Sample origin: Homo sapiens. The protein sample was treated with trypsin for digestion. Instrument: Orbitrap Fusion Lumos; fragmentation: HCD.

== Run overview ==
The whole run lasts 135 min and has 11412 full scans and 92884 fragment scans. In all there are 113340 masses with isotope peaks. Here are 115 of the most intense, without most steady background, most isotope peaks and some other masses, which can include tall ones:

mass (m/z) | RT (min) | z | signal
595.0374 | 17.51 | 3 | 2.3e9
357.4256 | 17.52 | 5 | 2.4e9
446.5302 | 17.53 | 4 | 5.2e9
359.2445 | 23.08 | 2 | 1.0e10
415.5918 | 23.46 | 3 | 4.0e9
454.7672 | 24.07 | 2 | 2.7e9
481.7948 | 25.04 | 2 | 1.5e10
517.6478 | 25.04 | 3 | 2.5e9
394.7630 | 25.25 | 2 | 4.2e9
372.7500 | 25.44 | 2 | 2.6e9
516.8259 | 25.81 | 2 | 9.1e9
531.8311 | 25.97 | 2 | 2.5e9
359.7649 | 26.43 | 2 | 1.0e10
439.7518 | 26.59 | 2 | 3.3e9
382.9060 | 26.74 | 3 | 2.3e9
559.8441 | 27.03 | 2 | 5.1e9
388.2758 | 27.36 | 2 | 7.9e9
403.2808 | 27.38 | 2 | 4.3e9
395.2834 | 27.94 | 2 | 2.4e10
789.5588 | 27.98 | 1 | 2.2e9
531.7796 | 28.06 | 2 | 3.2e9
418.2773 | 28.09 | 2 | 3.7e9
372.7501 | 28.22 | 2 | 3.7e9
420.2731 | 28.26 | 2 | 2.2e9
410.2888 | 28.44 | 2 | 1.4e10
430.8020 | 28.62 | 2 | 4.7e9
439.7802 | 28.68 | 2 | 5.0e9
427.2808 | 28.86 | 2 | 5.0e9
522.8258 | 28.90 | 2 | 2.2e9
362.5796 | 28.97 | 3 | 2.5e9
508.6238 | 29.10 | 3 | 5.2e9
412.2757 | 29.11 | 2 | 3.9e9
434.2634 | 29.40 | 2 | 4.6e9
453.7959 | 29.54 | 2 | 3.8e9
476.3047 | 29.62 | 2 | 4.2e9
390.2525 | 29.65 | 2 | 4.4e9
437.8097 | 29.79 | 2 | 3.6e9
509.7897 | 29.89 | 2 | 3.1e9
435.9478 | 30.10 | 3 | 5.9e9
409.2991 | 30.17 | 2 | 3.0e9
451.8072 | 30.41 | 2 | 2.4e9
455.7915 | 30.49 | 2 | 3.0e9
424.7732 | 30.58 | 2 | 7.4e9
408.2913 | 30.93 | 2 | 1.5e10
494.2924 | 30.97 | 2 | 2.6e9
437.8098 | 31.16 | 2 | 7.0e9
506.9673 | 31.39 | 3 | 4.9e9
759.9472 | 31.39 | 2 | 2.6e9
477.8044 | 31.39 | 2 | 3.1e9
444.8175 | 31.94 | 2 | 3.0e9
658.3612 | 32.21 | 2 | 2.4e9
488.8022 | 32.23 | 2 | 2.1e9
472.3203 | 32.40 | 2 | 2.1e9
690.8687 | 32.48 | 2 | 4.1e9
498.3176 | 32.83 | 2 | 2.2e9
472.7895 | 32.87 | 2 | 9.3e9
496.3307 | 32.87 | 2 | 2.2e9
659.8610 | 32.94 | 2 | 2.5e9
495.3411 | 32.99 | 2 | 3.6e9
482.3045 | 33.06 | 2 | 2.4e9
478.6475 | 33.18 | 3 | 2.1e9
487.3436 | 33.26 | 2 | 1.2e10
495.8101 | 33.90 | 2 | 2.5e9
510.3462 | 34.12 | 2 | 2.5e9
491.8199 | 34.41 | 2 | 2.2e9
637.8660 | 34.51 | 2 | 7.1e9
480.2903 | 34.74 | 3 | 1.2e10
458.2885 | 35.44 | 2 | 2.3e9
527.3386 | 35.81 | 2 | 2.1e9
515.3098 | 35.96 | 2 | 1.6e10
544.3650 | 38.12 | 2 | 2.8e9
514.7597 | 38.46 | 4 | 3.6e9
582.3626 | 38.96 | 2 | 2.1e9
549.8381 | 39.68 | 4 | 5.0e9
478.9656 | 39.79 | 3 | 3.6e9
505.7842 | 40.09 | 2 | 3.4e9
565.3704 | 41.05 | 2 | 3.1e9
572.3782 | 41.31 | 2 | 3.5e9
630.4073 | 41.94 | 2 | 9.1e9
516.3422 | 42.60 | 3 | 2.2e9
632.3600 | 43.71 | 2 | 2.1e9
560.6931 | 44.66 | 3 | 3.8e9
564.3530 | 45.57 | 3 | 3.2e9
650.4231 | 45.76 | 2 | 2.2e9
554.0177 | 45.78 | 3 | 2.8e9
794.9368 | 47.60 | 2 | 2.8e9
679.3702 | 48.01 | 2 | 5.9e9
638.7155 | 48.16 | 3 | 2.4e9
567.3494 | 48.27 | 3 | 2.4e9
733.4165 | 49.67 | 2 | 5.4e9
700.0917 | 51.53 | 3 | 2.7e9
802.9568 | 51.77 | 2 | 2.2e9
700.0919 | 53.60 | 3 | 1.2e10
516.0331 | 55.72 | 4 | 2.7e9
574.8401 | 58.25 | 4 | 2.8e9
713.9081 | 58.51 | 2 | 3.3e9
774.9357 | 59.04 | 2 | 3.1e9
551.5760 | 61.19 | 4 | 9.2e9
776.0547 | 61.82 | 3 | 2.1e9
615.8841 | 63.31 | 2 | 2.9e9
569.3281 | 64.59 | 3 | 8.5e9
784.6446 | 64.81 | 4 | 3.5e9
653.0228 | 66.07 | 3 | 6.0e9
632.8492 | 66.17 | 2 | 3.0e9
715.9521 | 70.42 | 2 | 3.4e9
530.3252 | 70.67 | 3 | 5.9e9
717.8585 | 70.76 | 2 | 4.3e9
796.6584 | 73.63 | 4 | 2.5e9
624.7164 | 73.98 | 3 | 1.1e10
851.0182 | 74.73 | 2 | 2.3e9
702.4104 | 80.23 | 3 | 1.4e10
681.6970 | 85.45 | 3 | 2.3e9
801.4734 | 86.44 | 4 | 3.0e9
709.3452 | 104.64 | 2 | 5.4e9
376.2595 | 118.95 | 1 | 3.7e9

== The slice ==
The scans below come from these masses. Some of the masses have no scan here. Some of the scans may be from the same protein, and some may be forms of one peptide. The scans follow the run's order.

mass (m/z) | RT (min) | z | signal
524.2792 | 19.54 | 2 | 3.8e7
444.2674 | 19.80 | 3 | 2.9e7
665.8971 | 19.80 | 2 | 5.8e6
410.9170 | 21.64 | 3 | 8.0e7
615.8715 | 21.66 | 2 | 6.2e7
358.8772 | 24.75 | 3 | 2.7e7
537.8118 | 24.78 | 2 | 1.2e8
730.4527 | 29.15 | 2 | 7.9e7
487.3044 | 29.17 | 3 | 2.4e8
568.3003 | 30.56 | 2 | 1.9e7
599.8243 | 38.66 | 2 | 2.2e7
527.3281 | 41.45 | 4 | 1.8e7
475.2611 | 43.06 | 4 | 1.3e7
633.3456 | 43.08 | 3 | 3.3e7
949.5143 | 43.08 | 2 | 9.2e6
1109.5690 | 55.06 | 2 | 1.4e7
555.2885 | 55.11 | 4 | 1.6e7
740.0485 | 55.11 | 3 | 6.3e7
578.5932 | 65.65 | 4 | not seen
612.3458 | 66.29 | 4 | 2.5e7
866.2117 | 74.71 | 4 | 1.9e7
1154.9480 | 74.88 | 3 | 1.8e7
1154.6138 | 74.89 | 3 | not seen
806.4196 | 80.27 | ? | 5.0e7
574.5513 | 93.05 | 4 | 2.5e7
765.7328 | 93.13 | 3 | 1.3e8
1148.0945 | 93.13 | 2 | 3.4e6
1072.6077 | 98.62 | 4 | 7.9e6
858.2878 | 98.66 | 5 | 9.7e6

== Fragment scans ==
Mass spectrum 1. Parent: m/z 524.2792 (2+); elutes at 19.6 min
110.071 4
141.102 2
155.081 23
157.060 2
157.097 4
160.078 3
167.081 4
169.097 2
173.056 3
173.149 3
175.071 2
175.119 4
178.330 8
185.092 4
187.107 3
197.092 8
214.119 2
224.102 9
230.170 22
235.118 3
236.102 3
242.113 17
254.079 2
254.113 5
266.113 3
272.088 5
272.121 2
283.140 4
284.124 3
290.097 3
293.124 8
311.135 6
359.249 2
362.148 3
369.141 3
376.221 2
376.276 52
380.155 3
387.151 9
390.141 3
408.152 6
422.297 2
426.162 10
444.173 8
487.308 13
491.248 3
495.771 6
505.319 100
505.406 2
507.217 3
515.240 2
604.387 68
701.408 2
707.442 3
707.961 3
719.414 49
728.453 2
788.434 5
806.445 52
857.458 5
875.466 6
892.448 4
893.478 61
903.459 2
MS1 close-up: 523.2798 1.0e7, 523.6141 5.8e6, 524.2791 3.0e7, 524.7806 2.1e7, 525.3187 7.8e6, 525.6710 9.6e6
Top candidate: GPSSDVEK(+229.16), 0.99
Assigned peaks: 155.081 [b2]; 157.060 [internal-SS-H2O]; 157.097 [internal-PS-CO]; 167.081 [internal-PS-H2O]; 175.071 [internal-SS]; 185.092 [internal-PS]; 214.119 [a3]; 224.102 [b3-H2O]; 230.170 [tag ion]; 242.113 [b3]; 272.088 [internal-SSD-H2O]; 290.097 [internal-SSD]; 311.135 [b4-H2O]; 359.249 [y1-NH3]; 376.276 [y1]; 387.151 [internal-PSSD]; 426.162 [b5-H2O]; 444.173 [b5]; 487.308 [y2-H2O]; 495.771 [y7^2]; 505.319 [y2]; 604.387 [y3]; 701.408 [y4-H2O]; 719.414 [y4]; 788.434 [y5-H2O]; 806.445 [y5]; 875.466 [y6-H2O]; 893.478 [y6]

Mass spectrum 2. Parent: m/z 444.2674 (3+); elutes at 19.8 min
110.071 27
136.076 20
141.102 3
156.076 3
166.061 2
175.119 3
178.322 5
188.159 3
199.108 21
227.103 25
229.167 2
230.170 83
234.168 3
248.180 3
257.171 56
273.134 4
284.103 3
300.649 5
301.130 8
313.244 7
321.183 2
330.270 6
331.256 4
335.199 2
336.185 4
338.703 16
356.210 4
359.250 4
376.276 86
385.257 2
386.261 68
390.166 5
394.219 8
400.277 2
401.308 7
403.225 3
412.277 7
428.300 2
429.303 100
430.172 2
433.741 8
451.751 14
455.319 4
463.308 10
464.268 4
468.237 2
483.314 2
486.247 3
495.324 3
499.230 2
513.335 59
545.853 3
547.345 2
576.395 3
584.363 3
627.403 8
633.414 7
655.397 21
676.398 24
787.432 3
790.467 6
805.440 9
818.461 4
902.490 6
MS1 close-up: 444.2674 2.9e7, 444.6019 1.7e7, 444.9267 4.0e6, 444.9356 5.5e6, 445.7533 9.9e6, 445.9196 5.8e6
Top candidate: AK(+229.16)PEYHK(+229.16), 0.98
Assigned peaks: 110.071 [immonium H]; 136.076 [immonium Y]; 199.108 [internal-PE-CO]; 227.103 [internal-PE]; 230.170 [tag ion]; 257.171 [y2^2]; 273.134 [internal-YH-CO]; 301.130 [internal-YH]; 338.703 [y3^2]; 359.250 [y1-NH3]; 376.276 [y1]; 390.166 [internal-PEY]; 394.219 [y4-H2O^2]; 401.308 [a2]; 403.225 [y4^2]; 412.277 [b2-NH3]; 429.303 [b2]; 430.172 [internal-EYH]; 451.751 [y5^2]; 455.319 [internal-K(+229.16)P]; 495.324 [y2-H2O]; 513.335 [y2]; 584.363 [internal-K(+229.16)PE]; 627.403 [a4]; 655.397 [b4]; 676.398 [y3]; 787.432 [y4-H2O]; 790.467 [a5]; 805.440 [y4]; 818.461 [b5]; 902.490 [y5]

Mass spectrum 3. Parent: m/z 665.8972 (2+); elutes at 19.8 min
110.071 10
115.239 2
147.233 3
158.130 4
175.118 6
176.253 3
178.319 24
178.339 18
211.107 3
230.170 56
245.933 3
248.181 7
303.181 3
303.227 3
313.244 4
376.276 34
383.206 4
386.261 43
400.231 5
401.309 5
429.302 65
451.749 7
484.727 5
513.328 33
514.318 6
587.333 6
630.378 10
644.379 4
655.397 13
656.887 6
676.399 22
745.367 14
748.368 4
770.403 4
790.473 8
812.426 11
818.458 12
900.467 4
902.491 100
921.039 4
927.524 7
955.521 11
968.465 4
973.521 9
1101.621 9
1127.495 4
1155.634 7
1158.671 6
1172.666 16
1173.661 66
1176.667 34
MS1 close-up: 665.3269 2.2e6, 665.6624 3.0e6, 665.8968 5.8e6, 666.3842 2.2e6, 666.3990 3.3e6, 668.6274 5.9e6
The same neutral mass as scan 2, at another charge and at about the same time. The peaks in common include scan 2's b2, b4, b5, y1, y2, y3, y5 and y5^2.
Top candidate: AK(+229.16)PEYHK(+229.16), 0.95
Assigned peaks: 110.071 [immonium H]; 230.170 [tag ion]; 376.276 [y1]; 401.309 [a2]; 429.302 [b2]; 451.749 [y5^2]; 513.328 [y2]; 630.378 [y6^2]; 655.397 [b4]; 656.887 [precursor-H2O^2]; 676.399 [y3]; 818.458 [b5]; 902.491 [y5]; 927.524 [a6]; 955.521 [b6]

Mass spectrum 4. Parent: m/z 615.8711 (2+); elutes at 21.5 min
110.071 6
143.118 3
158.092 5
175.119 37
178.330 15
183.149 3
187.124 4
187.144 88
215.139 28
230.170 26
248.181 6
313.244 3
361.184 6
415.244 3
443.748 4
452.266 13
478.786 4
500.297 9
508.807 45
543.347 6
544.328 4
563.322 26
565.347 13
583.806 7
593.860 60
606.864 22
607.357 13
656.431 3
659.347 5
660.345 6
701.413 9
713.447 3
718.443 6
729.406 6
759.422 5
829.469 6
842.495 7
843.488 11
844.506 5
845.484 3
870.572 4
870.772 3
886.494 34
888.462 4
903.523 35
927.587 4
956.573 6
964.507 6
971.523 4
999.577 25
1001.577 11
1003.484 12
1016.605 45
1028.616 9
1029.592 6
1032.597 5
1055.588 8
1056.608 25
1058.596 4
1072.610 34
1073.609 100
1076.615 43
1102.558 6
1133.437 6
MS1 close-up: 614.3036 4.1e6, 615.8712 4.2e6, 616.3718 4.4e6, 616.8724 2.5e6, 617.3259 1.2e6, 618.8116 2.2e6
Top candidate: TIIGQK(+229.16)GER, 0.99
Assigned peaks: 158.092 [y1-NH3]; 175.119 [y1]; 187.144 [a2]; 215.139 [b2]; 230.170 [tag ion]; 361.184 [y3]; 415.244 [y5-NH3^2]; 443.748 [y6-NH3^2]; 452.266 [y6^2]; 500.297 [y7-NH3^2]; 508.807 [y7^2]; 543.347 [internal-GQK(+229.16)]; 544.328 [internal-K(+229.16)GE]; 565.347 [y8^2]; 606.864 [precursor-H2O^2]; 607.357 [precursor-NH3^2]; 656.431 [internal-IGQK(+229.16)]; 701.413 [y4-NH3]; 718.443 [y4]; 829.469 [y5-NH3]; 870.572 [b6]; 886.494 [y6-NH3]; 903.523 [y6]; 927.587 [b7]; 999.577 [y7-NH3]; 1016.605 [y7]

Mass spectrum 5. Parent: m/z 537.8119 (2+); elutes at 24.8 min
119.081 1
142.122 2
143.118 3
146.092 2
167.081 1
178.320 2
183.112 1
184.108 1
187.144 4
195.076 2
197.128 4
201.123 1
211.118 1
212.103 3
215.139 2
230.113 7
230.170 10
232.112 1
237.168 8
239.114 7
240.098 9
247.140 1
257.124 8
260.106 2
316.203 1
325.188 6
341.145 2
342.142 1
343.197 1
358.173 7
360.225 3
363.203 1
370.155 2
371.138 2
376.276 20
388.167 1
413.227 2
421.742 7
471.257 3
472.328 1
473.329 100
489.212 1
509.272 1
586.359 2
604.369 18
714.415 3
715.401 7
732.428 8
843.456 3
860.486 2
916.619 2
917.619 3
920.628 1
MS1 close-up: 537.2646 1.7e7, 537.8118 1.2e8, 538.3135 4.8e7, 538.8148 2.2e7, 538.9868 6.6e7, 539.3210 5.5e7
Top candidate: ITQQMPK(+229.16), 0.99
Assigned peaks: 187.144 [a2]; 197.128 [b2-H2O]; 212.103 [internal-TQ-H2O]; 215.139 [b2]; 230.113 [internal-TQ]; 230.170 [tag ion]; 232.112 [internal-QM-CO]; 257.124 [internal-QQ]; 260.106 [internal-QM]; 325.188 [b3-H2O]; 343.197 [b3]; 358.173 [internal-TQQ]; 376.276 [y1]; 388.167 [internal-QQM]; 471.257 [b4]; 473.329 [y2]; 489.212 [internal-TQQM]; 586.359 [y3-H2O]; 604.369 [y3]; 714.415 [y4-H2O]; 715.401 [y4-NH3]; 732.428 [y4]; 843.456 [y5-NH3]; 860.486 [y5]

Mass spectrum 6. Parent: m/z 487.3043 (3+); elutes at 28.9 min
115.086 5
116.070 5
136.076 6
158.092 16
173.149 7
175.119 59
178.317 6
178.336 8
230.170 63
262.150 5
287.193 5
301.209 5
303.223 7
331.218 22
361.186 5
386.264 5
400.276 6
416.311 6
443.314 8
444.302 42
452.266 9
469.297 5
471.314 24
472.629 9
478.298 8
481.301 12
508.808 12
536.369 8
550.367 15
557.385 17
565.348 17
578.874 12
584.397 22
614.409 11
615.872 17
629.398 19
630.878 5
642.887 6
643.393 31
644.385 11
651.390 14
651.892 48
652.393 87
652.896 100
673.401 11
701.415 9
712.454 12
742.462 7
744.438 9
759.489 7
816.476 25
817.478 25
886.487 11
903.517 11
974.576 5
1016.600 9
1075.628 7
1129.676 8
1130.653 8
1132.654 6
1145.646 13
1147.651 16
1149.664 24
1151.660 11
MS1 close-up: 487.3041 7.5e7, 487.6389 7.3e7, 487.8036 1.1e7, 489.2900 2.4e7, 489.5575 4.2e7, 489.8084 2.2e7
Compared with scan 4, the neutral mass is about 229.16 Da heavier. Recurring here: that scan's y1, y3, y6, y6^2, y7, y7^2 and y8^2. Shifted by that mass: scan 4's b2 to 444.302.
Top candidate: (+229.16)-TIIGQK(+229.16)GER, 0.99
Assigned peaks: 158.092 [y1-NH3]; 175.119 [y1]; 230.170 [tag ion]; 303.223 [a1]; 331.218 [b1]; 361.186 [y3]; 416.311 [a2]; 444.302 [b2]; 452.266 [y6^2]; 481.301 [precursor-H2O^3]; 508.808 [y7^2]; 550.367 [b6^2]; 557.385 [b3]; 565.348 [y8^2]; 578.874 [b7^2]; 614.409 [b4]; 643.393 [b8^2]; 701.415 [y4-NH3]; 742.462 [b5]; 886.487 [y6-NH3]; 903.517 [y6]; 1016.600 [y7]; 1129.676 [y8]

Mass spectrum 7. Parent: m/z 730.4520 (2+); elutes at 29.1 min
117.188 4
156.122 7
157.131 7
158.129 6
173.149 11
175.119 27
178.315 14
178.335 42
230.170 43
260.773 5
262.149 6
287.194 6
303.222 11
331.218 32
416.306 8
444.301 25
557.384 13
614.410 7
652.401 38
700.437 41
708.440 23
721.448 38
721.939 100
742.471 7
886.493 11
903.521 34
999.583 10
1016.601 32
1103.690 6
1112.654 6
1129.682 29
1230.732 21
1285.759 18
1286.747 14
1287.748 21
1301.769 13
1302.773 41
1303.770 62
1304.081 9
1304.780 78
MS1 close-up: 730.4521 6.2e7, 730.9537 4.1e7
Same neutral mass as scan 6, in a different charge state and at about the same time. Recurring here: that scan's b2, b3, b4, b5, y1, y6, y7 and y8.
Top candidate: (+229.16)-TIIGQK(+229.16)GER, 0.99
Assigned peaks: 175.119 [y1]; 230.170 [tag ion]; 303.222 [a1]; 331.218 [b1]; 416.306 [a2]; 444.301 [b2]; 557.384 [b3]; 614.410 [b4]; 700.437 [y4-H2O]; 721.448 [precursor-H2O^2]; 721.939 [precursor-NH3^2]; 742.471 [b5]; 886.493 [y6-NH3]; 903.521 [y6]; 999.583 [y7-NH3]; 1016.601 [y7]; 1112.654 [y8-NH3]; 1129.682 [y8]

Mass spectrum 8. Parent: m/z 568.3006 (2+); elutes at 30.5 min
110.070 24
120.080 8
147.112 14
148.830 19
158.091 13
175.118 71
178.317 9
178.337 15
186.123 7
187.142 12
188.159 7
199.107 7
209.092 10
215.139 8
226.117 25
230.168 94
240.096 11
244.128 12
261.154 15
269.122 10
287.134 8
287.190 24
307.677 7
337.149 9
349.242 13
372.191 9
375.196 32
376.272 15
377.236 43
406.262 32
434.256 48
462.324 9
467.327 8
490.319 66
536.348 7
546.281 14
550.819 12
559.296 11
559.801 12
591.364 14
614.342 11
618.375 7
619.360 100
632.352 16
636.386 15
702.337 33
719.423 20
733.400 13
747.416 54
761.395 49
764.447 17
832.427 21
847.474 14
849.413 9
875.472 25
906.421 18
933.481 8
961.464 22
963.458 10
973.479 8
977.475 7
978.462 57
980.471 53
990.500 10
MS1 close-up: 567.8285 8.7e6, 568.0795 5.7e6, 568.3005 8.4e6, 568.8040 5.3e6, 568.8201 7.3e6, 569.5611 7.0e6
Top candidate: (+229.16)-GFPTEAER, 0.99
Assigned peaks: 120.080 [immonium F]; 158.091 [y1-NH3]; 175.118 [y1]; 230.168 [tag ion]; 287.134 [y2-NH3]; 287.190 [b1]; 375.196 [y3]; 406.262 [a2]; 434.256 [b2]; 559.296 [precursor-H2O^2]; 559.801 [precursor-H2O^2 isotope]; 614.342 [b4-H2O]; 632.352 [b4]; 702.337 [y6]; 733.400 [a5]; 761.395 [b5]; 832.427 [b6]; 849.413 [y7]; 933.481 [a7]; 961.464 [b7]

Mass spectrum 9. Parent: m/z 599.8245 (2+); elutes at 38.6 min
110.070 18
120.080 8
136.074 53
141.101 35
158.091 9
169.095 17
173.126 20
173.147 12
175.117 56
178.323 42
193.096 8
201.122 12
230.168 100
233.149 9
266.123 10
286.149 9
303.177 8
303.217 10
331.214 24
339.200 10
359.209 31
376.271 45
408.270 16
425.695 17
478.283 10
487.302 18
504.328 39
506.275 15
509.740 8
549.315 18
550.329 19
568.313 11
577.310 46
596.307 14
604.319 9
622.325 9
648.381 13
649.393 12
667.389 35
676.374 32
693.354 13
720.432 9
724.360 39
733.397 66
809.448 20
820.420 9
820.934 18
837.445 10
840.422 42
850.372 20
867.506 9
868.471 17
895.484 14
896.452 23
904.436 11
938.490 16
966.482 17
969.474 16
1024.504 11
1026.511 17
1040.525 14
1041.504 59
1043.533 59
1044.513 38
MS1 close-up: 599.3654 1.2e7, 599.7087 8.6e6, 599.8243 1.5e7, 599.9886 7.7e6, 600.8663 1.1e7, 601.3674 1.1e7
Top candidate: (+229.16)-EFAVGYQR, 0.99
Assigned peaks: 120.080 [immonium F]; 136.074 [immonium Y]; 158.091 [y1-NH3]; 175.117 [y1]; 230.168 [tag ion]; 286.149 [y2-NH3]; 303.177 [y2]; 331.214 [a1]; 359.209 [b1]; 478.283 [a2]; 506.275 [b2]; 549.315 [a3]; 577.310 [b3]; 622.325 [y5]; 648.381 [a4]; 676.374 [b4]; 693.354 [y6]; 733.397 [b5]; 840.422 [y7]; 896.452 [b6]; 1024.504 [b7]

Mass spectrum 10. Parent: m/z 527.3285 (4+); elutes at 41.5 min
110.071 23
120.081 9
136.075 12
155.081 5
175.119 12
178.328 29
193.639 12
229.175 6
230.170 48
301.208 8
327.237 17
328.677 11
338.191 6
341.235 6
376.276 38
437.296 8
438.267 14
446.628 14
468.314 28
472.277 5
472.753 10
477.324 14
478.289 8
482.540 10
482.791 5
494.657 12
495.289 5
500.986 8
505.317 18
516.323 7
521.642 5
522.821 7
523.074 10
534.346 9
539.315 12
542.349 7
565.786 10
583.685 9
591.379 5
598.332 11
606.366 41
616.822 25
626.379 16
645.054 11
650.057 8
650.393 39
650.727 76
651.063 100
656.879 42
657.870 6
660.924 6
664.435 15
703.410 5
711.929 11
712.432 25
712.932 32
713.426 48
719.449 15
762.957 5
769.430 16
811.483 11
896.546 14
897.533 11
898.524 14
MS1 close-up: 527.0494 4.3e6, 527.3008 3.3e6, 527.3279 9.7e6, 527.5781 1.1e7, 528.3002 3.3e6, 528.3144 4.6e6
Top candidate: (+229.16)-RVPVLGK(+229.16)EYTEK(+229.16), 0.99
Assigned peaks: 136.075 [immonium Y]; 193.639 [b1^2]; 230.170 [tag ion]; 341.235 [b4^2]; 376.276 [y1]; 446.628 [b8^3]; 468.314 [b2-NH3]; 500.986 [b9^3]; 505.317 [y2]; 522.821 [precursor-H2O^4]; 523.074 [precursor-NH3^4]; 606.366 [y3]; 656.879 [y7^2]; 660.924 [b8-NH3^2]; 664.435 [b4-NH3]; 713.426 [y8^2]; 762.957 [y9^2]; 769.430 [y4]; 811.483 [y10^2]

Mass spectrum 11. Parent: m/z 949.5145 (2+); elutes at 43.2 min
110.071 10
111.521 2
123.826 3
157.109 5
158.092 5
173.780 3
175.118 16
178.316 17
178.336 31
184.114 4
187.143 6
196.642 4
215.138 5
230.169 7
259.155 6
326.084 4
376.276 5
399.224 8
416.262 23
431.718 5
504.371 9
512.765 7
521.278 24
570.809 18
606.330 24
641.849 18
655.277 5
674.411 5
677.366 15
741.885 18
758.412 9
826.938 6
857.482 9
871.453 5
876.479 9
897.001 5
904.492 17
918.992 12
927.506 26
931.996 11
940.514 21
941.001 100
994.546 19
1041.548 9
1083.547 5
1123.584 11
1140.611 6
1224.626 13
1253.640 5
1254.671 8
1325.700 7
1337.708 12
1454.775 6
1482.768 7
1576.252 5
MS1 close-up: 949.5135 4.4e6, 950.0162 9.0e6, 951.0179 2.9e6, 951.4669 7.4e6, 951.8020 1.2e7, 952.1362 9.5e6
Top candidate: RFGTVLTEHVAAAELGAR, 0.99
Assigned peaks: 110.071 [immonium H]; 157.109 [y1-H2O]; 158.092 [y1-NH3]; 175.118 [y1]; 187.143 [internal-LT-CO]; 215.138 [internal-LT]; 416.262 [y4]; 512.765 [b9-NH3^2]; 521.278 [b9^2]; 570.809 [b10^2]; 606.330 [b11^2]; 641.849 [b12^2]; 677.366 [b13^2]; 741.885 [b14^2]; 758.412 [y8]; 826.938 [b16^2]; 857.482 [y9]; 871.453 [y17^2]; 904.492 [b8]; 940.514 [precursor-H2O^2]; 941.001 [precursor-NH3^2]; 994.546 [y10]; 1041.548 [b9]; 1123.584 [y11]; 1140.611 [b10]; 1224.626 [y12]; 1337.708 [y13]; 1454.775 [a14]; 1482.768 [b14]

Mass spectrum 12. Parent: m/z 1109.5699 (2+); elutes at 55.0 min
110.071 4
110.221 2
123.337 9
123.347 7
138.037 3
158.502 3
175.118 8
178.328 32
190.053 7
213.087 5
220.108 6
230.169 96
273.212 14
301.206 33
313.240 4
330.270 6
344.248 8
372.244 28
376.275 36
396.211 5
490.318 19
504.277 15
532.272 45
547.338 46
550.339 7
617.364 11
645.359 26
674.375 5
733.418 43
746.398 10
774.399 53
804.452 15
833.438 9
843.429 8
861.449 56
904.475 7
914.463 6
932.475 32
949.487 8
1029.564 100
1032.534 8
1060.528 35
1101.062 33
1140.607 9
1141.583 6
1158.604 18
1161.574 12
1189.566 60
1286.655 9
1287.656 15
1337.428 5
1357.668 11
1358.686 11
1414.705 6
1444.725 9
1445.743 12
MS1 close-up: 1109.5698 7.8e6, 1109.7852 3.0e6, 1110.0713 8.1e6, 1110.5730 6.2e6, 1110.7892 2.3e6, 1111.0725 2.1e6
Top candidate: (+229.16)-AAC(+57.02)LESAQEPAGAWGNK(+229.16), 0.99
Assigned peaks: 230.169 [tag ion]; 273.212 [a1]; 301.206 [b1]; 344.248 [a2]; 372.244 [b2]; 376.275 [y1]; 490.318 [y2]; 504.277 [a3]; 532.272 [b3]; 547.338 [y3]; 617.364 [a4]; 645.359 [b4]; 733.418 [y4]; 774.399 [b5]; 804.452 [y5]; 843.429 [b6-H2O]; 904.475 [a7]; 914.463 [b7-H2O]; 932.475 [b7]; 1029.564 [y8]; 1032.534 [a8]; 1060.528 [b8]; 1101.062 [precursor-NH3^2]; 1140.607 [y9-H2O]; 1141.583 [y9-NH3]; 1158.604 [y9]; 1161.574 [a9]; 1189.566 [b9]; 1286.655 [y10]; 1357.668 [b11]; 1444.725 [y12]

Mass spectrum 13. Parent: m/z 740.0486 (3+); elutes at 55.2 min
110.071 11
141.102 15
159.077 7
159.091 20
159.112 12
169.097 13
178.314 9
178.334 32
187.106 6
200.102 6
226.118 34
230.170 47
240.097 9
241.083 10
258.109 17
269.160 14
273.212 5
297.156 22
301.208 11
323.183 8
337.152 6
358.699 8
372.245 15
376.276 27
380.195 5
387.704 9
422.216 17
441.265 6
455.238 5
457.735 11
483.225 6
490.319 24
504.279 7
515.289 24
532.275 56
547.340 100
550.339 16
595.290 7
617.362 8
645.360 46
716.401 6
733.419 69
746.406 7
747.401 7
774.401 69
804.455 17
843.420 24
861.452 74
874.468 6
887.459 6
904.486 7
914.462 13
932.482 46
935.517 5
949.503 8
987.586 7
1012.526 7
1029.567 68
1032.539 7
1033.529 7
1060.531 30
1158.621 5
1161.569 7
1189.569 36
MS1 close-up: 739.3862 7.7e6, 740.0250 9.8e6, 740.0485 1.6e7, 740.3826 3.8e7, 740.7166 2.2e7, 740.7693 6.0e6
The same neutral mass as scan 12, in a different charge state and at about the same time. The peaks in common include that scan's b9, y1, y2, y3, y4, y5, y8 and y9.
Top candidate: (+229.16)-AAC(+57.02)LESAQEPAGAWGNK(+229.16), 0.99
Assigned peaks: 141.102 [internal-PA-CO]; 159.077 [internal-SA]; 159.091 [immonium W]; 169.097 [internal-PA]; 200.102 [internal-AQ]; 226.118 [internal-PAG]; 230.170 [tag ion]; 240.097 [internal-QE-H2O]; 258.109 [internal-QE]; 273.212 [a1]; 297.156 [internal-PAGA]; 301.208 [b1]; 358.699 [y4-NH3^2]; 372.245 [b2]; 376.276 [y1]; 490.319 [y2]; 504.279 [a3]; 515.289 [y8^2]; 532.275 [b3]; 547.340 [y3]; 617.362 [a4]; 645.360 [b4]; 733.419 [y4]; 746.406 [a5]; 774.401 [b5]; 804.455 [y5]; 843.420 [b6-H2O]; 914.462 [b7-H2O]; 1029.567 [y8]; 1032.539 [a8]; 1060.531 [b8]; 1158.621 [y9]; 1189.569 [b9]

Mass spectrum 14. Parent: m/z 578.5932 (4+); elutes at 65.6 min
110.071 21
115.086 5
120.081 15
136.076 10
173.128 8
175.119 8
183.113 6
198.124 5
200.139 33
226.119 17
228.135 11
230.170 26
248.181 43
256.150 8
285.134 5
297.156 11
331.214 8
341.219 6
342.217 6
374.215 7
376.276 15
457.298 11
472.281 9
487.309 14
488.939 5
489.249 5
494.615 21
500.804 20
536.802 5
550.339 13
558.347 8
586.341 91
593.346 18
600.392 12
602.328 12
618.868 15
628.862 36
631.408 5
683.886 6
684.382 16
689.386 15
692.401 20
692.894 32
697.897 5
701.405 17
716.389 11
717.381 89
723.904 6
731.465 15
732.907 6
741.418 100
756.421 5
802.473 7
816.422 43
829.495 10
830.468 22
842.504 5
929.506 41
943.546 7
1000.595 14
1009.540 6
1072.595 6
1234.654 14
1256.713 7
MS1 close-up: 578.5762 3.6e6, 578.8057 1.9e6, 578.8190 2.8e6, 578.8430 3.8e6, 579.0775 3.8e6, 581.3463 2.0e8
Top candidate: (+229.16)-ASVITQVFHVPLEERK(+229.16), 0.99
Assigned peaks: 110.071 [immonium H]; 120.081 [immonium F]; 230.170 [tag ion]; 331.214 [y3^2]; 376.276 [y1]; 487.309 [b3]; 500.804 [y6^2]; 550.339 [y7^2]; 600.392 [b4]; 618.868 [y8^2]; 683.886 [y9-NH3^2]; 692.401 [y9^2]; 829.495 [b6]; 1000.595 [y6]

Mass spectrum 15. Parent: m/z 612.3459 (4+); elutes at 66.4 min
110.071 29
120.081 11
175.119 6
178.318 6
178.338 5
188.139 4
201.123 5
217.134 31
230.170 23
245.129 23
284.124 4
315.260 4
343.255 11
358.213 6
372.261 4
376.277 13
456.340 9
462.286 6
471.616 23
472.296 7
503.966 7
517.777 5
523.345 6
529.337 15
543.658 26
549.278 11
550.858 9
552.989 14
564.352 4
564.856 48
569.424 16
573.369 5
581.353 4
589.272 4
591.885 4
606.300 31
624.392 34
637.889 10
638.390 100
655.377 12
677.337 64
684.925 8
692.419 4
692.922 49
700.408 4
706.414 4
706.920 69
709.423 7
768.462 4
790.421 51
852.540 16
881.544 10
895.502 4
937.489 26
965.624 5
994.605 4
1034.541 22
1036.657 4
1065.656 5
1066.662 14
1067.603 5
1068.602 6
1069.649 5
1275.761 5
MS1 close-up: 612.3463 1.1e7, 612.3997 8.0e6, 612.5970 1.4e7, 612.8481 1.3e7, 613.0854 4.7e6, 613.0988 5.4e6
Top candidate: (+229.16)-LEVEK(+229.16)AFHPFIAGPYNR, 0.99
Assigned peaks: 110.071 [immonium H]; 120.081 [immonium F]; 175.119 [y1]; 217.134 [internal-PF-CO]; 230.170 [tag ion]; 245.129 [internal-PF]; 315.260 [a1]; 343.255 [b1]; 358.213 [internal-PFI]; 471.616 [b8^3]; 472.296 [b2]; 503.966 [b9^3]; 517.777 [y9^2]; 529.337 [b5^2]; 549.278 [y4]; 552.989 [b10^3]; 564.856 [b6^2]; 589.272 [y5-NH3]; 606.300 [y5]; 638.390 [b7^2]; 677.337 [y6]; 700.408 [b4]; 706.920 [b8^2]; 790.421 [y7]; 937.489 [y8]; 1034.541 [y9]; 1275.761 [b7]

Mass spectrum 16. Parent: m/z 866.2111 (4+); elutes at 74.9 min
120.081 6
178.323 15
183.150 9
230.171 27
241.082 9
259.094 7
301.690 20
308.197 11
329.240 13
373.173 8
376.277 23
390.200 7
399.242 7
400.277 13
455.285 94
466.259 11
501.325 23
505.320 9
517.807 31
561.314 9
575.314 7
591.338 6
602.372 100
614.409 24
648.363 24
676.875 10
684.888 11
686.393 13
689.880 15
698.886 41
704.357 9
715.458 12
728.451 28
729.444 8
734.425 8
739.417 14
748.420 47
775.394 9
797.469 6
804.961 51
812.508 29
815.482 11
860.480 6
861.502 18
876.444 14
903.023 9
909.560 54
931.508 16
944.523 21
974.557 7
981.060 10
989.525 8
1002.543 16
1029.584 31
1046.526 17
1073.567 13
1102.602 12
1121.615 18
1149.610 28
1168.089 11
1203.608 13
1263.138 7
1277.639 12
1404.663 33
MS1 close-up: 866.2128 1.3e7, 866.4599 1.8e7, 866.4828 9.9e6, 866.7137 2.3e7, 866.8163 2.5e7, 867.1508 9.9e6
Top candidate: (+229.16)-VATLNSEEESDPPTYK(+229.16)DAFPPLPEK(+229.16), 0.99
Assigned peaks: 120.081 [immonium F]; 230.171 [tag ion]; 241.082 [internal-EE-H2O]; 259.094 [internal-EE]; 301.690 [y3^2]; 308.197 [internal-PPL]; 329.240 [b1]; 376.277 [y1]; 400.277 [b2]; 455.285 [y6^2]; 501.325 [b3]; 505.320 [y2]; 602.372 [y3]; 614.409 [b4]; 715.458 [y4]; 728.451 [b5]; 797.469 [b6-H2O]; 812.508 [y5]; 815.482 [b6]; 909.560 [y6]; 931.508 [internal-PPTYK(+229.16)D]; 944.523 [b7]; 981.060 [y13^2]; 1029.584 [y14^2]; 1073.567 [b8]; 1121.615 [y16-H2O^2]; 1168.089 [b17^2]; 1203.608 [b18^2]; 1404.663 [b11]

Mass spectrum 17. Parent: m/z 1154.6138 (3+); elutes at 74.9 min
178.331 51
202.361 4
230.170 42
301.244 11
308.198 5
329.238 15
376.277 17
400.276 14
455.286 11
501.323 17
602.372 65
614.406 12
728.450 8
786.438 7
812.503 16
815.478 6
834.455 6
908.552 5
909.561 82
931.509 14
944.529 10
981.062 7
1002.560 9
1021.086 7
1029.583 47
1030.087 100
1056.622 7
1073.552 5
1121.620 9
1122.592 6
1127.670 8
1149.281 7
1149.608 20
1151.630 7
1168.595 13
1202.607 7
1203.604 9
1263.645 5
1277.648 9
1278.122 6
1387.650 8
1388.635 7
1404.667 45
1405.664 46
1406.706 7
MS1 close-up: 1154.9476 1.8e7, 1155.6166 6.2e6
The same neutral mass as scan 16, at another charge and at about the same time. The peaks in common include scan 16's b18^2, y1, y3, y5, y6, y6^2, y13^2 and y14^2.
Top candidate: (+229.16)-VATLNSEEESDPPTYK(+229.16)DAFPPLPEK(+229.16), 0.99
Assigned peaks: 230.170 [tag ion]; 301.244 [a1]; 308.198 [internal-PPL]; 329.238 [b1]; 376.277 [y1]; 400.276 [b2]; 455.286 [y6^2]; 501.323 [b3]; 602.372 [y3]; 614.406 [b4]; 728.450 [b5]; 812.503 [y5]; 815.478 [b6]; 834.455 [internal-PTYK(+229.16)D]; 909.561 [y6]; 931.509 [internal-PPTYK(+229.16)D]; 944.529 [b7]; 981.062 [y13^2]; 1021.086 [y14-NH3^2]; 1029.583 [y14^2]; 1030.087 [y14^2 isotope]; 1056.622 [y7]; 1121.620 [y16-H2O^2]; 1127.670 [y8]; 1202.607 [b9]; 1203.604 [b18^2]; 1387.650 [b11-NH3]; 1404.667 [b11]; 1405.664 [b11 isotope]

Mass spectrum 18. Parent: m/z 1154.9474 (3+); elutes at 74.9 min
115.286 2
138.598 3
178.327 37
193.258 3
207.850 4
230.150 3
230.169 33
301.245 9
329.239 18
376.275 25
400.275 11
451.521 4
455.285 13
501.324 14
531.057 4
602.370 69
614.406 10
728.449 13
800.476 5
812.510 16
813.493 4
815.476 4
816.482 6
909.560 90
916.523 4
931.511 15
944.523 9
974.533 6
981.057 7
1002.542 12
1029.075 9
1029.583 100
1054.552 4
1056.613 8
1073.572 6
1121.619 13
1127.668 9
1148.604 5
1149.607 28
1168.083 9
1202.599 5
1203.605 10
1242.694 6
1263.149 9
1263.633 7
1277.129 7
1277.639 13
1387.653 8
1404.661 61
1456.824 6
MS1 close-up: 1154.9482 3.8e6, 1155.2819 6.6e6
Top candidate: (+229.16)-VATLNSEEESDPPTYK(+229.16)DAFPPLPEK(+229.16) picked at isotope +1, 0.99
Assigned peaks: 230.169 [tag ion]; 301.245 [a1]; 329.239 [b1]; 376.275 [y1]; 400.275 [b2]; 455.285 [y6^2]; 501.324 [b3]; 602.370 [y3]; 614.406 [b4]; 728.449 [b5]; 800.476 [y10^2]; 812.510 [y5]; 815.476 [b6]; 816.482 [internal-PPTYK(+229.16)]; 909.560 [y6]; 916.523 [a7]; 931.511 [internal-PPTYK(+229.16)D]; 944.523 [b7]; 981.057 [y13^2]; 1029.583 [y14^2]; 1056.613 [y7]; 1073.572 [b8]; 1121.619 [y16-H2O^2]; 1127.668 [y8]; 1148.604 [precursor-H2O^3]; 1168.083 [b17^2]; 1202.599 [b9]; 1203.605 [b18^2]; 1242.694 [y9]; 1277.129 [b19^2]; 1277.639 [b19^2 isotope]; 1387.653 [b11-NH3]; 1404.661 [b11]

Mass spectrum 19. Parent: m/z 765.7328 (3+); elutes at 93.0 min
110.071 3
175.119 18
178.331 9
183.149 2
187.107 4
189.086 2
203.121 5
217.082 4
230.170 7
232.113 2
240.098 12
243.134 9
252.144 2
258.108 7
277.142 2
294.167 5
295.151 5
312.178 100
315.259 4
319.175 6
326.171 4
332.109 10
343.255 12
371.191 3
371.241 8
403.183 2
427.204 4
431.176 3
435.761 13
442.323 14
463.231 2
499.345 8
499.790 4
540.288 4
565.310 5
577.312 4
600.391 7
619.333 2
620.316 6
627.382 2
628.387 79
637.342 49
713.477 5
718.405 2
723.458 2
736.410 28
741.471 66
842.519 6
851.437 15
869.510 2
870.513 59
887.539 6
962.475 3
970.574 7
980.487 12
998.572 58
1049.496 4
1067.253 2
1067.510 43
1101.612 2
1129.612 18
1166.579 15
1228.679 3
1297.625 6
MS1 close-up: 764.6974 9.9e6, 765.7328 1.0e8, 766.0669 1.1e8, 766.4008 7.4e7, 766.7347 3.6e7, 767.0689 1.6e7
Top candidate: (+229.16)-IVGELEQMVSEDVPLDHR, 0.99
Assigned peaks: 110.071 [immonium H]; 175.119 [y1]; 187.107 [internal-VS]; 189.086 [internal-SE-CO]; 217.082 [internal-SE]; 230.170 [tag ion]; 240.098 [internal-EQ-H2O]; 243.134 [internal-EL]; 258.108 [internal-EQ]; 294.167 [y2-H2O]; 295.151 [y2-NH3]; 312.178 [y2]; 315.259 [a1]; 319.175 [y5^2]; 326.171 [internal-PLD]; 332.109 [internal-SED]; 343.255 [b1]; 371.191 [internal-LEQ]; 427.204 [y3]; 431.176 [internal-VSED]; 442.323 [b2]; 463.231 [internal-PLDH]; 499.345 [b3]; 540.288 [y4]; 600.391 [a4]; 619.333 [y5-H2O]; 620.316 [y5-NH3]; 628.387 [b4]; 637.342 [y5]; 713.477 [a5]; 718.405 [y6-H2O]; 723.458 [b5-H2O]; 736.410 [y6]; 741.471 [b5]; 842.519 [a6]; 851.437 [y7]; 870.513 [b6]; 962.475 [y8-H2O]; 970.574 [a7]; 980.487 [y8]; 998.572 [b7]; 1049.496 [y9-H2O]; 1067.510 [y9]; 1101.612 [a8]; 1129.612 [b8]; 1166.579 [y10]; 1228.679 [b9]; 1297.625 [y11]

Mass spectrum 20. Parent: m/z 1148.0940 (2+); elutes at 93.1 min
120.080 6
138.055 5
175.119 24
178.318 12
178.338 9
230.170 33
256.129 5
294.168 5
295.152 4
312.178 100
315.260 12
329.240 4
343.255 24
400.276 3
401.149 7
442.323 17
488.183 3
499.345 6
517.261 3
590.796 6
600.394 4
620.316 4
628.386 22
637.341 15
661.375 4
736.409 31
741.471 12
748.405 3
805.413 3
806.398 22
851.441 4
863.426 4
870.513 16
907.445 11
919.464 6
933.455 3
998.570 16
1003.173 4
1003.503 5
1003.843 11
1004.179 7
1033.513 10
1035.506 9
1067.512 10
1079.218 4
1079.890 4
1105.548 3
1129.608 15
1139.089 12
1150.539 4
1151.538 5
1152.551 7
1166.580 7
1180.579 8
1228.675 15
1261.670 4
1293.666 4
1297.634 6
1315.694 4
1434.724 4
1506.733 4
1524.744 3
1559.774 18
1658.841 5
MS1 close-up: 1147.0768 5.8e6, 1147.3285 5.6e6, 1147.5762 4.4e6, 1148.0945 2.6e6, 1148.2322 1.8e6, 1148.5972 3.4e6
The same neutral mass as scan 19, in a different charge state and at about the same time. The peaks in common include that scan's b9, y1, y2, y5, y6, y7, y9 and y10.
Top candidate: (+229.16)-IVGELEQMVSEDVPLDHR, 0.99
Assigned peaks: 175.119 [y1]; 230.170 [tag ion]; 294.168 [y2-H2O]; 295.152 [y2-NH3]; 312.178 [y2]; 315.260 [a1]; 343.255 [b1]; 442.323 [b2]; 499.345 [b3]; 600.394 [a4]; 620.316 [y5-NH3]; 628.386 [b4]; 637.341 [y5]; 736.409 [y6]; 741.471 [b5]; 851.441 [y7]; 870.513 [b6]; 998.570 [b7]; 1067.512 [y9]; 1129.608 [b8]; 1139.089 [precursor-H2O^2]; 1166.580 [y10]; 1228.675 [b9]; 1559.774 [b12]; 1658.841 [b13]
Probable co-eluting peptide: (+229.16)-VASSSSGNNFLSGSPASPMGDILQTPQFQMR (3+), giving 400.276 [b2]; 661.375 [b5]; 748.405 [b6]; 806.398 [y6]; 907.445 [y7]; 919.464 [b8]; 1033.513 [b9]; 1035.506 [y8]; 1180.579 [b10]; 1261.670 [y10]; 1293.666 [b11]; 1524.744 [b14]

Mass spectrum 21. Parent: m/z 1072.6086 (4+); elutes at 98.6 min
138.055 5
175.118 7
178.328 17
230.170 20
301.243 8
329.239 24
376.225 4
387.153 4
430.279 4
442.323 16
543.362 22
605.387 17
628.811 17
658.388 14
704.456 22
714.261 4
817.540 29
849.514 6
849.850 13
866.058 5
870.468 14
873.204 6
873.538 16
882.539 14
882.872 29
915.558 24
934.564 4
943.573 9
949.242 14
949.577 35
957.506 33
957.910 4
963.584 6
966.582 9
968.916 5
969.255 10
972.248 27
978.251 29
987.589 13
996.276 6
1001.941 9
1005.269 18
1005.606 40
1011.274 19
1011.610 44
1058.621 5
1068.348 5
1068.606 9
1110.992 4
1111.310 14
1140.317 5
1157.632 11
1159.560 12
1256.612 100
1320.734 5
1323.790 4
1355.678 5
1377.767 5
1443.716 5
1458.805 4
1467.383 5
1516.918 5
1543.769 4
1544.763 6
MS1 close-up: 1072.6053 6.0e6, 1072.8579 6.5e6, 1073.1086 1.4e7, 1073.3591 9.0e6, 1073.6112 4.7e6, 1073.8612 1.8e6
Top candidate: (+229.16)-VIYVLPMLTIK(+229.16)EDK(+229.16)GTGVVTSVPSDSPDDIAALR, 0.99
Assigned peaks: 175.118 [y1]; 230.170 [tag ion]; 301.243 [a1]; 329.239 [b1]; 376.225 [internal-IYV]; 387.153 [internal-PSDS]; 430.279 [y4]; 442.323 [b2]; 543.362 [y5]; 605.387 [b3]; 628.811 [y12^2]; 658.388 [y6]; 704.456 [b4]; 817.540 [b5]; 849.514 [b17^3]; 849.850 [b17^3 isotope]; 870.468 [y8]; 882.539 [b18^3]; 882.872 [b18^3 isotope]; 915.558 [b19^3]; 949.242 [b20^3]; 949.577 [b20^3 isotope]; 957.506 [y9]; 978.251 [b21^3]; 987.589 [b13^2]; 1011.274 [b22^3]; 1011.610 [b22^3 isotope]; 1068.348 [precursor-NH3^4]; 1068.606 [precursor-NH3^4 isotope]; 1157.632 [y21^2]; 1159.560 [y11]; 1256.612 [y12]; 1355.678 [y13]; 1543.769 [y15]; 1544.763 [y15 isotope]

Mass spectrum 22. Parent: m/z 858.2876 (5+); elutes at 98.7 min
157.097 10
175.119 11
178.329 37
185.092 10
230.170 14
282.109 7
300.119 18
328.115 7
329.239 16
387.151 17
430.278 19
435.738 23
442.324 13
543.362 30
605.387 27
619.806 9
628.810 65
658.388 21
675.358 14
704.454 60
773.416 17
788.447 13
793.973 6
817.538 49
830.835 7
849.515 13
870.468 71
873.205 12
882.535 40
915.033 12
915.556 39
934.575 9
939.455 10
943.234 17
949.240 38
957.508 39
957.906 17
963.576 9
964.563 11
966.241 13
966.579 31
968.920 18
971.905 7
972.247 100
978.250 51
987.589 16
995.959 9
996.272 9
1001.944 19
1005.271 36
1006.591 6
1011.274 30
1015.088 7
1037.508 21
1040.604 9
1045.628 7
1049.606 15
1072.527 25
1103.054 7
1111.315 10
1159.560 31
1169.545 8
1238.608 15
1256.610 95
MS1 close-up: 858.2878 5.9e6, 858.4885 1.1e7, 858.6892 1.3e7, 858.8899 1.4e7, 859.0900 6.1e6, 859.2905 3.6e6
Same neutral mass as scan 21, in a different charge state and at about the same time. Shared peaks include scan 21's y4, y5, y6, y8, y9, y11, y12 and y12^2.
Top candidate: (+229.16)-VIYVLPMLTIK(+229.16)EDK(+229.16)GTGVVTSVPSDSPDDIAALR, 0.99
Assigned peaks: 157.097 [internal-GV]; 175.119 [y1]; 185.092 [internal-PS]; 230.170 [tag ion]; 282.109 [internal-PSD-H2O]; 300.119 [internal-PSD]; 328.115 [internal-PDD]; 329.239 [b1]; 387.151 [internal-PSDS]; 430.278 [y4]; 435.738 [y8^2]; 442.324 [b2]; 543.362 [y5]; 605.387 [b3]; 619.806 [y12-H2O^2]; 628.810 [y12^2]; 658.388 [y6]; 704.454 [b4]; 773.416 [y7]; 817.538 [b5]; 849.515 [b17^3]; 870.468 [y8]; 882.535 [b18^3]; 915.556 [b19^3]; 949.240 [b20^3]; 957.508 [y9]; 978.250 [b21^3]; 987.589 [b13^2]; 1011.274 [b22^3]; 1045.628 [b7]; 1072.527 [y10]; 1159.560 [y11]; 1238.608 [y12-H2O]; 1256.610 [y12]

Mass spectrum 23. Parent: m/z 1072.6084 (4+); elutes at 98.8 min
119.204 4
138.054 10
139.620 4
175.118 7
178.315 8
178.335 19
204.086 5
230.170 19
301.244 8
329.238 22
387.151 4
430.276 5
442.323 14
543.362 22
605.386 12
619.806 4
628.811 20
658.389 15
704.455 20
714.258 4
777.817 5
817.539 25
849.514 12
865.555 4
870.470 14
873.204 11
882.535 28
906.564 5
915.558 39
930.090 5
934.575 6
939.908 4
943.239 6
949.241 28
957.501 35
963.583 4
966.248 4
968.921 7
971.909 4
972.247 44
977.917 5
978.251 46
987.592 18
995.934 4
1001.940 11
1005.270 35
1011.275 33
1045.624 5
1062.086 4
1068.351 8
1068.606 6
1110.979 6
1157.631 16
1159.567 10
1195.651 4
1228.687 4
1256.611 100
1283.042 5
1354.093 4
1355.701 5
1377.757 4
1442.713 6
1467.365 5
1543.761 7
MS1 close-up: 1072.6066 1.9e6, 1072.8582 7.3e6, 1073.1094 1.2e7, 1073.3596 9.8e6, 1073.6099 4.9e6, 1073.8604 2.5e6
The same precursor as scan 21 and at about the same time. Recurring here: that scan's y6, y8, y9, y11, y12, y12^2, y15 and y21^2.
Top candidate: (+229.16)-VIYVLPMLTIK(+229.16)EDK(+229.16)GTGVVTSVPSDSPDDIAALR, 0.99
Assigned peaks: 175.118 [y1]; 230.170 [tag ion]; 301.244 [a1]; 329.238 [b1]; 387.151 [internal-PSDS]; 430.276 [y4]; 442.323 [b2]; 543.362 [y5]; 605.386 [b3]; 619.806 [y12-H2O^2]; 628.811 [y12^2]; 658.389 [y6]; 704.455 [b4]; 777.817 [b14^3]; 817.539 [b5]; 849.514 [b17^3]; 865.555 [b11^2]; 870.470 [y8]; 882.535 [b18^3]; 915.558 [b19^3]; 949.241 [b20^3]; 957.501 [y9]; 978.251 [b21^3]; 987.592 [b13^2]; 1011.275 [b22^3]; 1045.624 [b7]; 1068.351 [precursor-NH3^4]; 1068.606 [precursor-NH3^4 isotope]; 1110.979 [b25^3]; 1157.631 [y21^2]; 1159.567 [y11]; 1256.611 [y12]; 1442.713 [y14]; 1543.761 [y15]

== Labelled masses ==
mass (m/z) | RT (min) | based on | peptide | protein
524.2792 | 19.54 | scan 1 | GPSSDVEK(+229.16) | HDLBP
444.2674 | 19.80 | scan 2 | AK(+229.16)PEYHK(+229.16) | HDLBP
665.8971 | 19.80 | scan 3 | AK(+229.16)PEYHK(+229.16) | HDLBP
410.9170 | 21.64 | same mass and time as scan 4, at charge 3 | TIIGQK(+229.16)GER | HDLBP
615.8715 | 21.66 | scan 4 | TIIGQK(+229.16)GER | HDLBP
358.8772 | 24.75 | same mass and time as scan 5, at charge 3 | ITQQMPK(+229.16) | HDLBP
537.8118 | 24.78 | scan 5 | ITQQMPK(+229.16) | HDLBP
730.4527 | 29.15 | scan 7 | (+229.16)-TIIGQK(+229.16)GER | HDLBP
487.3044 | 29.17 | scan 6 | (+229.16)-TIIGQK(+229.16)GER | HDLBP
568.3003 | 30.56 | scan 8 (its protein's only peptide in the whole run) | (+229.16)-GFPTEAER | TTC27 (rests on one peptide)
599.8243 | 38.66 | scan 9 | (+229.16)-EFAVGYQR | LARS1
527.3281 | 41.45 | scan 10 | (+229.16)-RVPVLGK(+229.16)EYTEK(+229.16) | LARS1
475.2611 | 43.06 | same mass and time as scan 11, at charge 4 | RFGTVLTEHVAAAELGAR | DNPH1
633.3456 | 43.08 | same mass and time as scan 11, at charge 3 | RFGTVLTEHVAAAELGAR | DNPH1
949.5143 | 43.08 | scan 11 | RFGTVLTEHVAAAELGAR | DNPH1
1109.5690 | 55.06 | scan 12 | (+229.16)-AAC(+57.02)LESAQEPAGAWGNK(+229.16) | HDLBP
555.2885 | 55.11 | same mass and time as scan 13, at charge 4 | (+229.16)-AAC(+57.02)LESAQEPAGAWGNK(+229.16) | HDLBP
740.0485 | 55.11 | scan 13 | (+229.16)-AAC(+57.02)LESAQEPAGAWGNK(+229.16) | HDLBP
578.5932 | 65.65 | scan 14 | (+229.16)-ASVITQVFHVPLEERK(+229.16) | HDLBP
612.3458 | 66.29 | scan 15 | (+229.16)-LEVEK(+229.16)AFHPFIAGPYNR | HDLBP
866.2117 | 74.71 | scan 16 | (+229.16)-VATLNSEEESDPPTYK(+229.16)DAFPPLPEK(+229.16) | HDLBP
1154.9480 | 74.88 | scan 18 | (+229.16)-VATLNSEEESDPPTYK(+229.16)DAFPPLPEK(+229.16) picked at isotope +1 | HDLBP
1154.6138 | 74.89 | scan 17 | (+229.16)-VATLNSEEESDPPTYK(+229.16)DAFPPLPEK(+229.16) | HDLBP
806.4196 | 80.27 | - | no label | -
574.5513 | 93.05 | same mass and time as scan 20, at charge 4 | (+229.16)-IVGELEQMVSEDVPLDHR | HDLBP
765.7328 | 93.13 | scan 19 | (+229.16)-IVGELEQMVSEDVPLDHR | HDLBP
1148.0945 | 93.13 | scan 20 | (+229.16)-IVGELEQMVSEDVPLDHR | HDLBP
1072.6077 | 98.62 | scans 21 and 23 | (+229.16)-VIYVLPMLTIK(+229.16)EDK(+229.16)GTGVVTSVPSDSPDDIAALR | LARS1
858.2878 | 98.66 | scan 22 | (+229.16)-VIYVLPMLTIK(+229.16)EDK(+229.16)GTGVVTSVPSDSPDDIAALR | LARS1

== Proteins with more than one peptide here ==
- Scans 1, 2, 3, 4, 5, 6, 7, 12, 13, 14, 15, 16, 17, 18, 19 and 20: 9 peptides of Vigilin (HDLBP, Q00341). These scans cover residues 26-67, 73-88, 227-243, 390-396, 521-529, 704-711, 734-740 and 1120-1137 of its 1268 residues.
- Scans 9, 10, 21, 22 and 23: 3 peptides of Leucine--tRNA ligase, cytoplasmic (LARS1, Q9P2J5). These scans cover residues 71-78, 371-404 and 1127-1138 of its 1176 residues.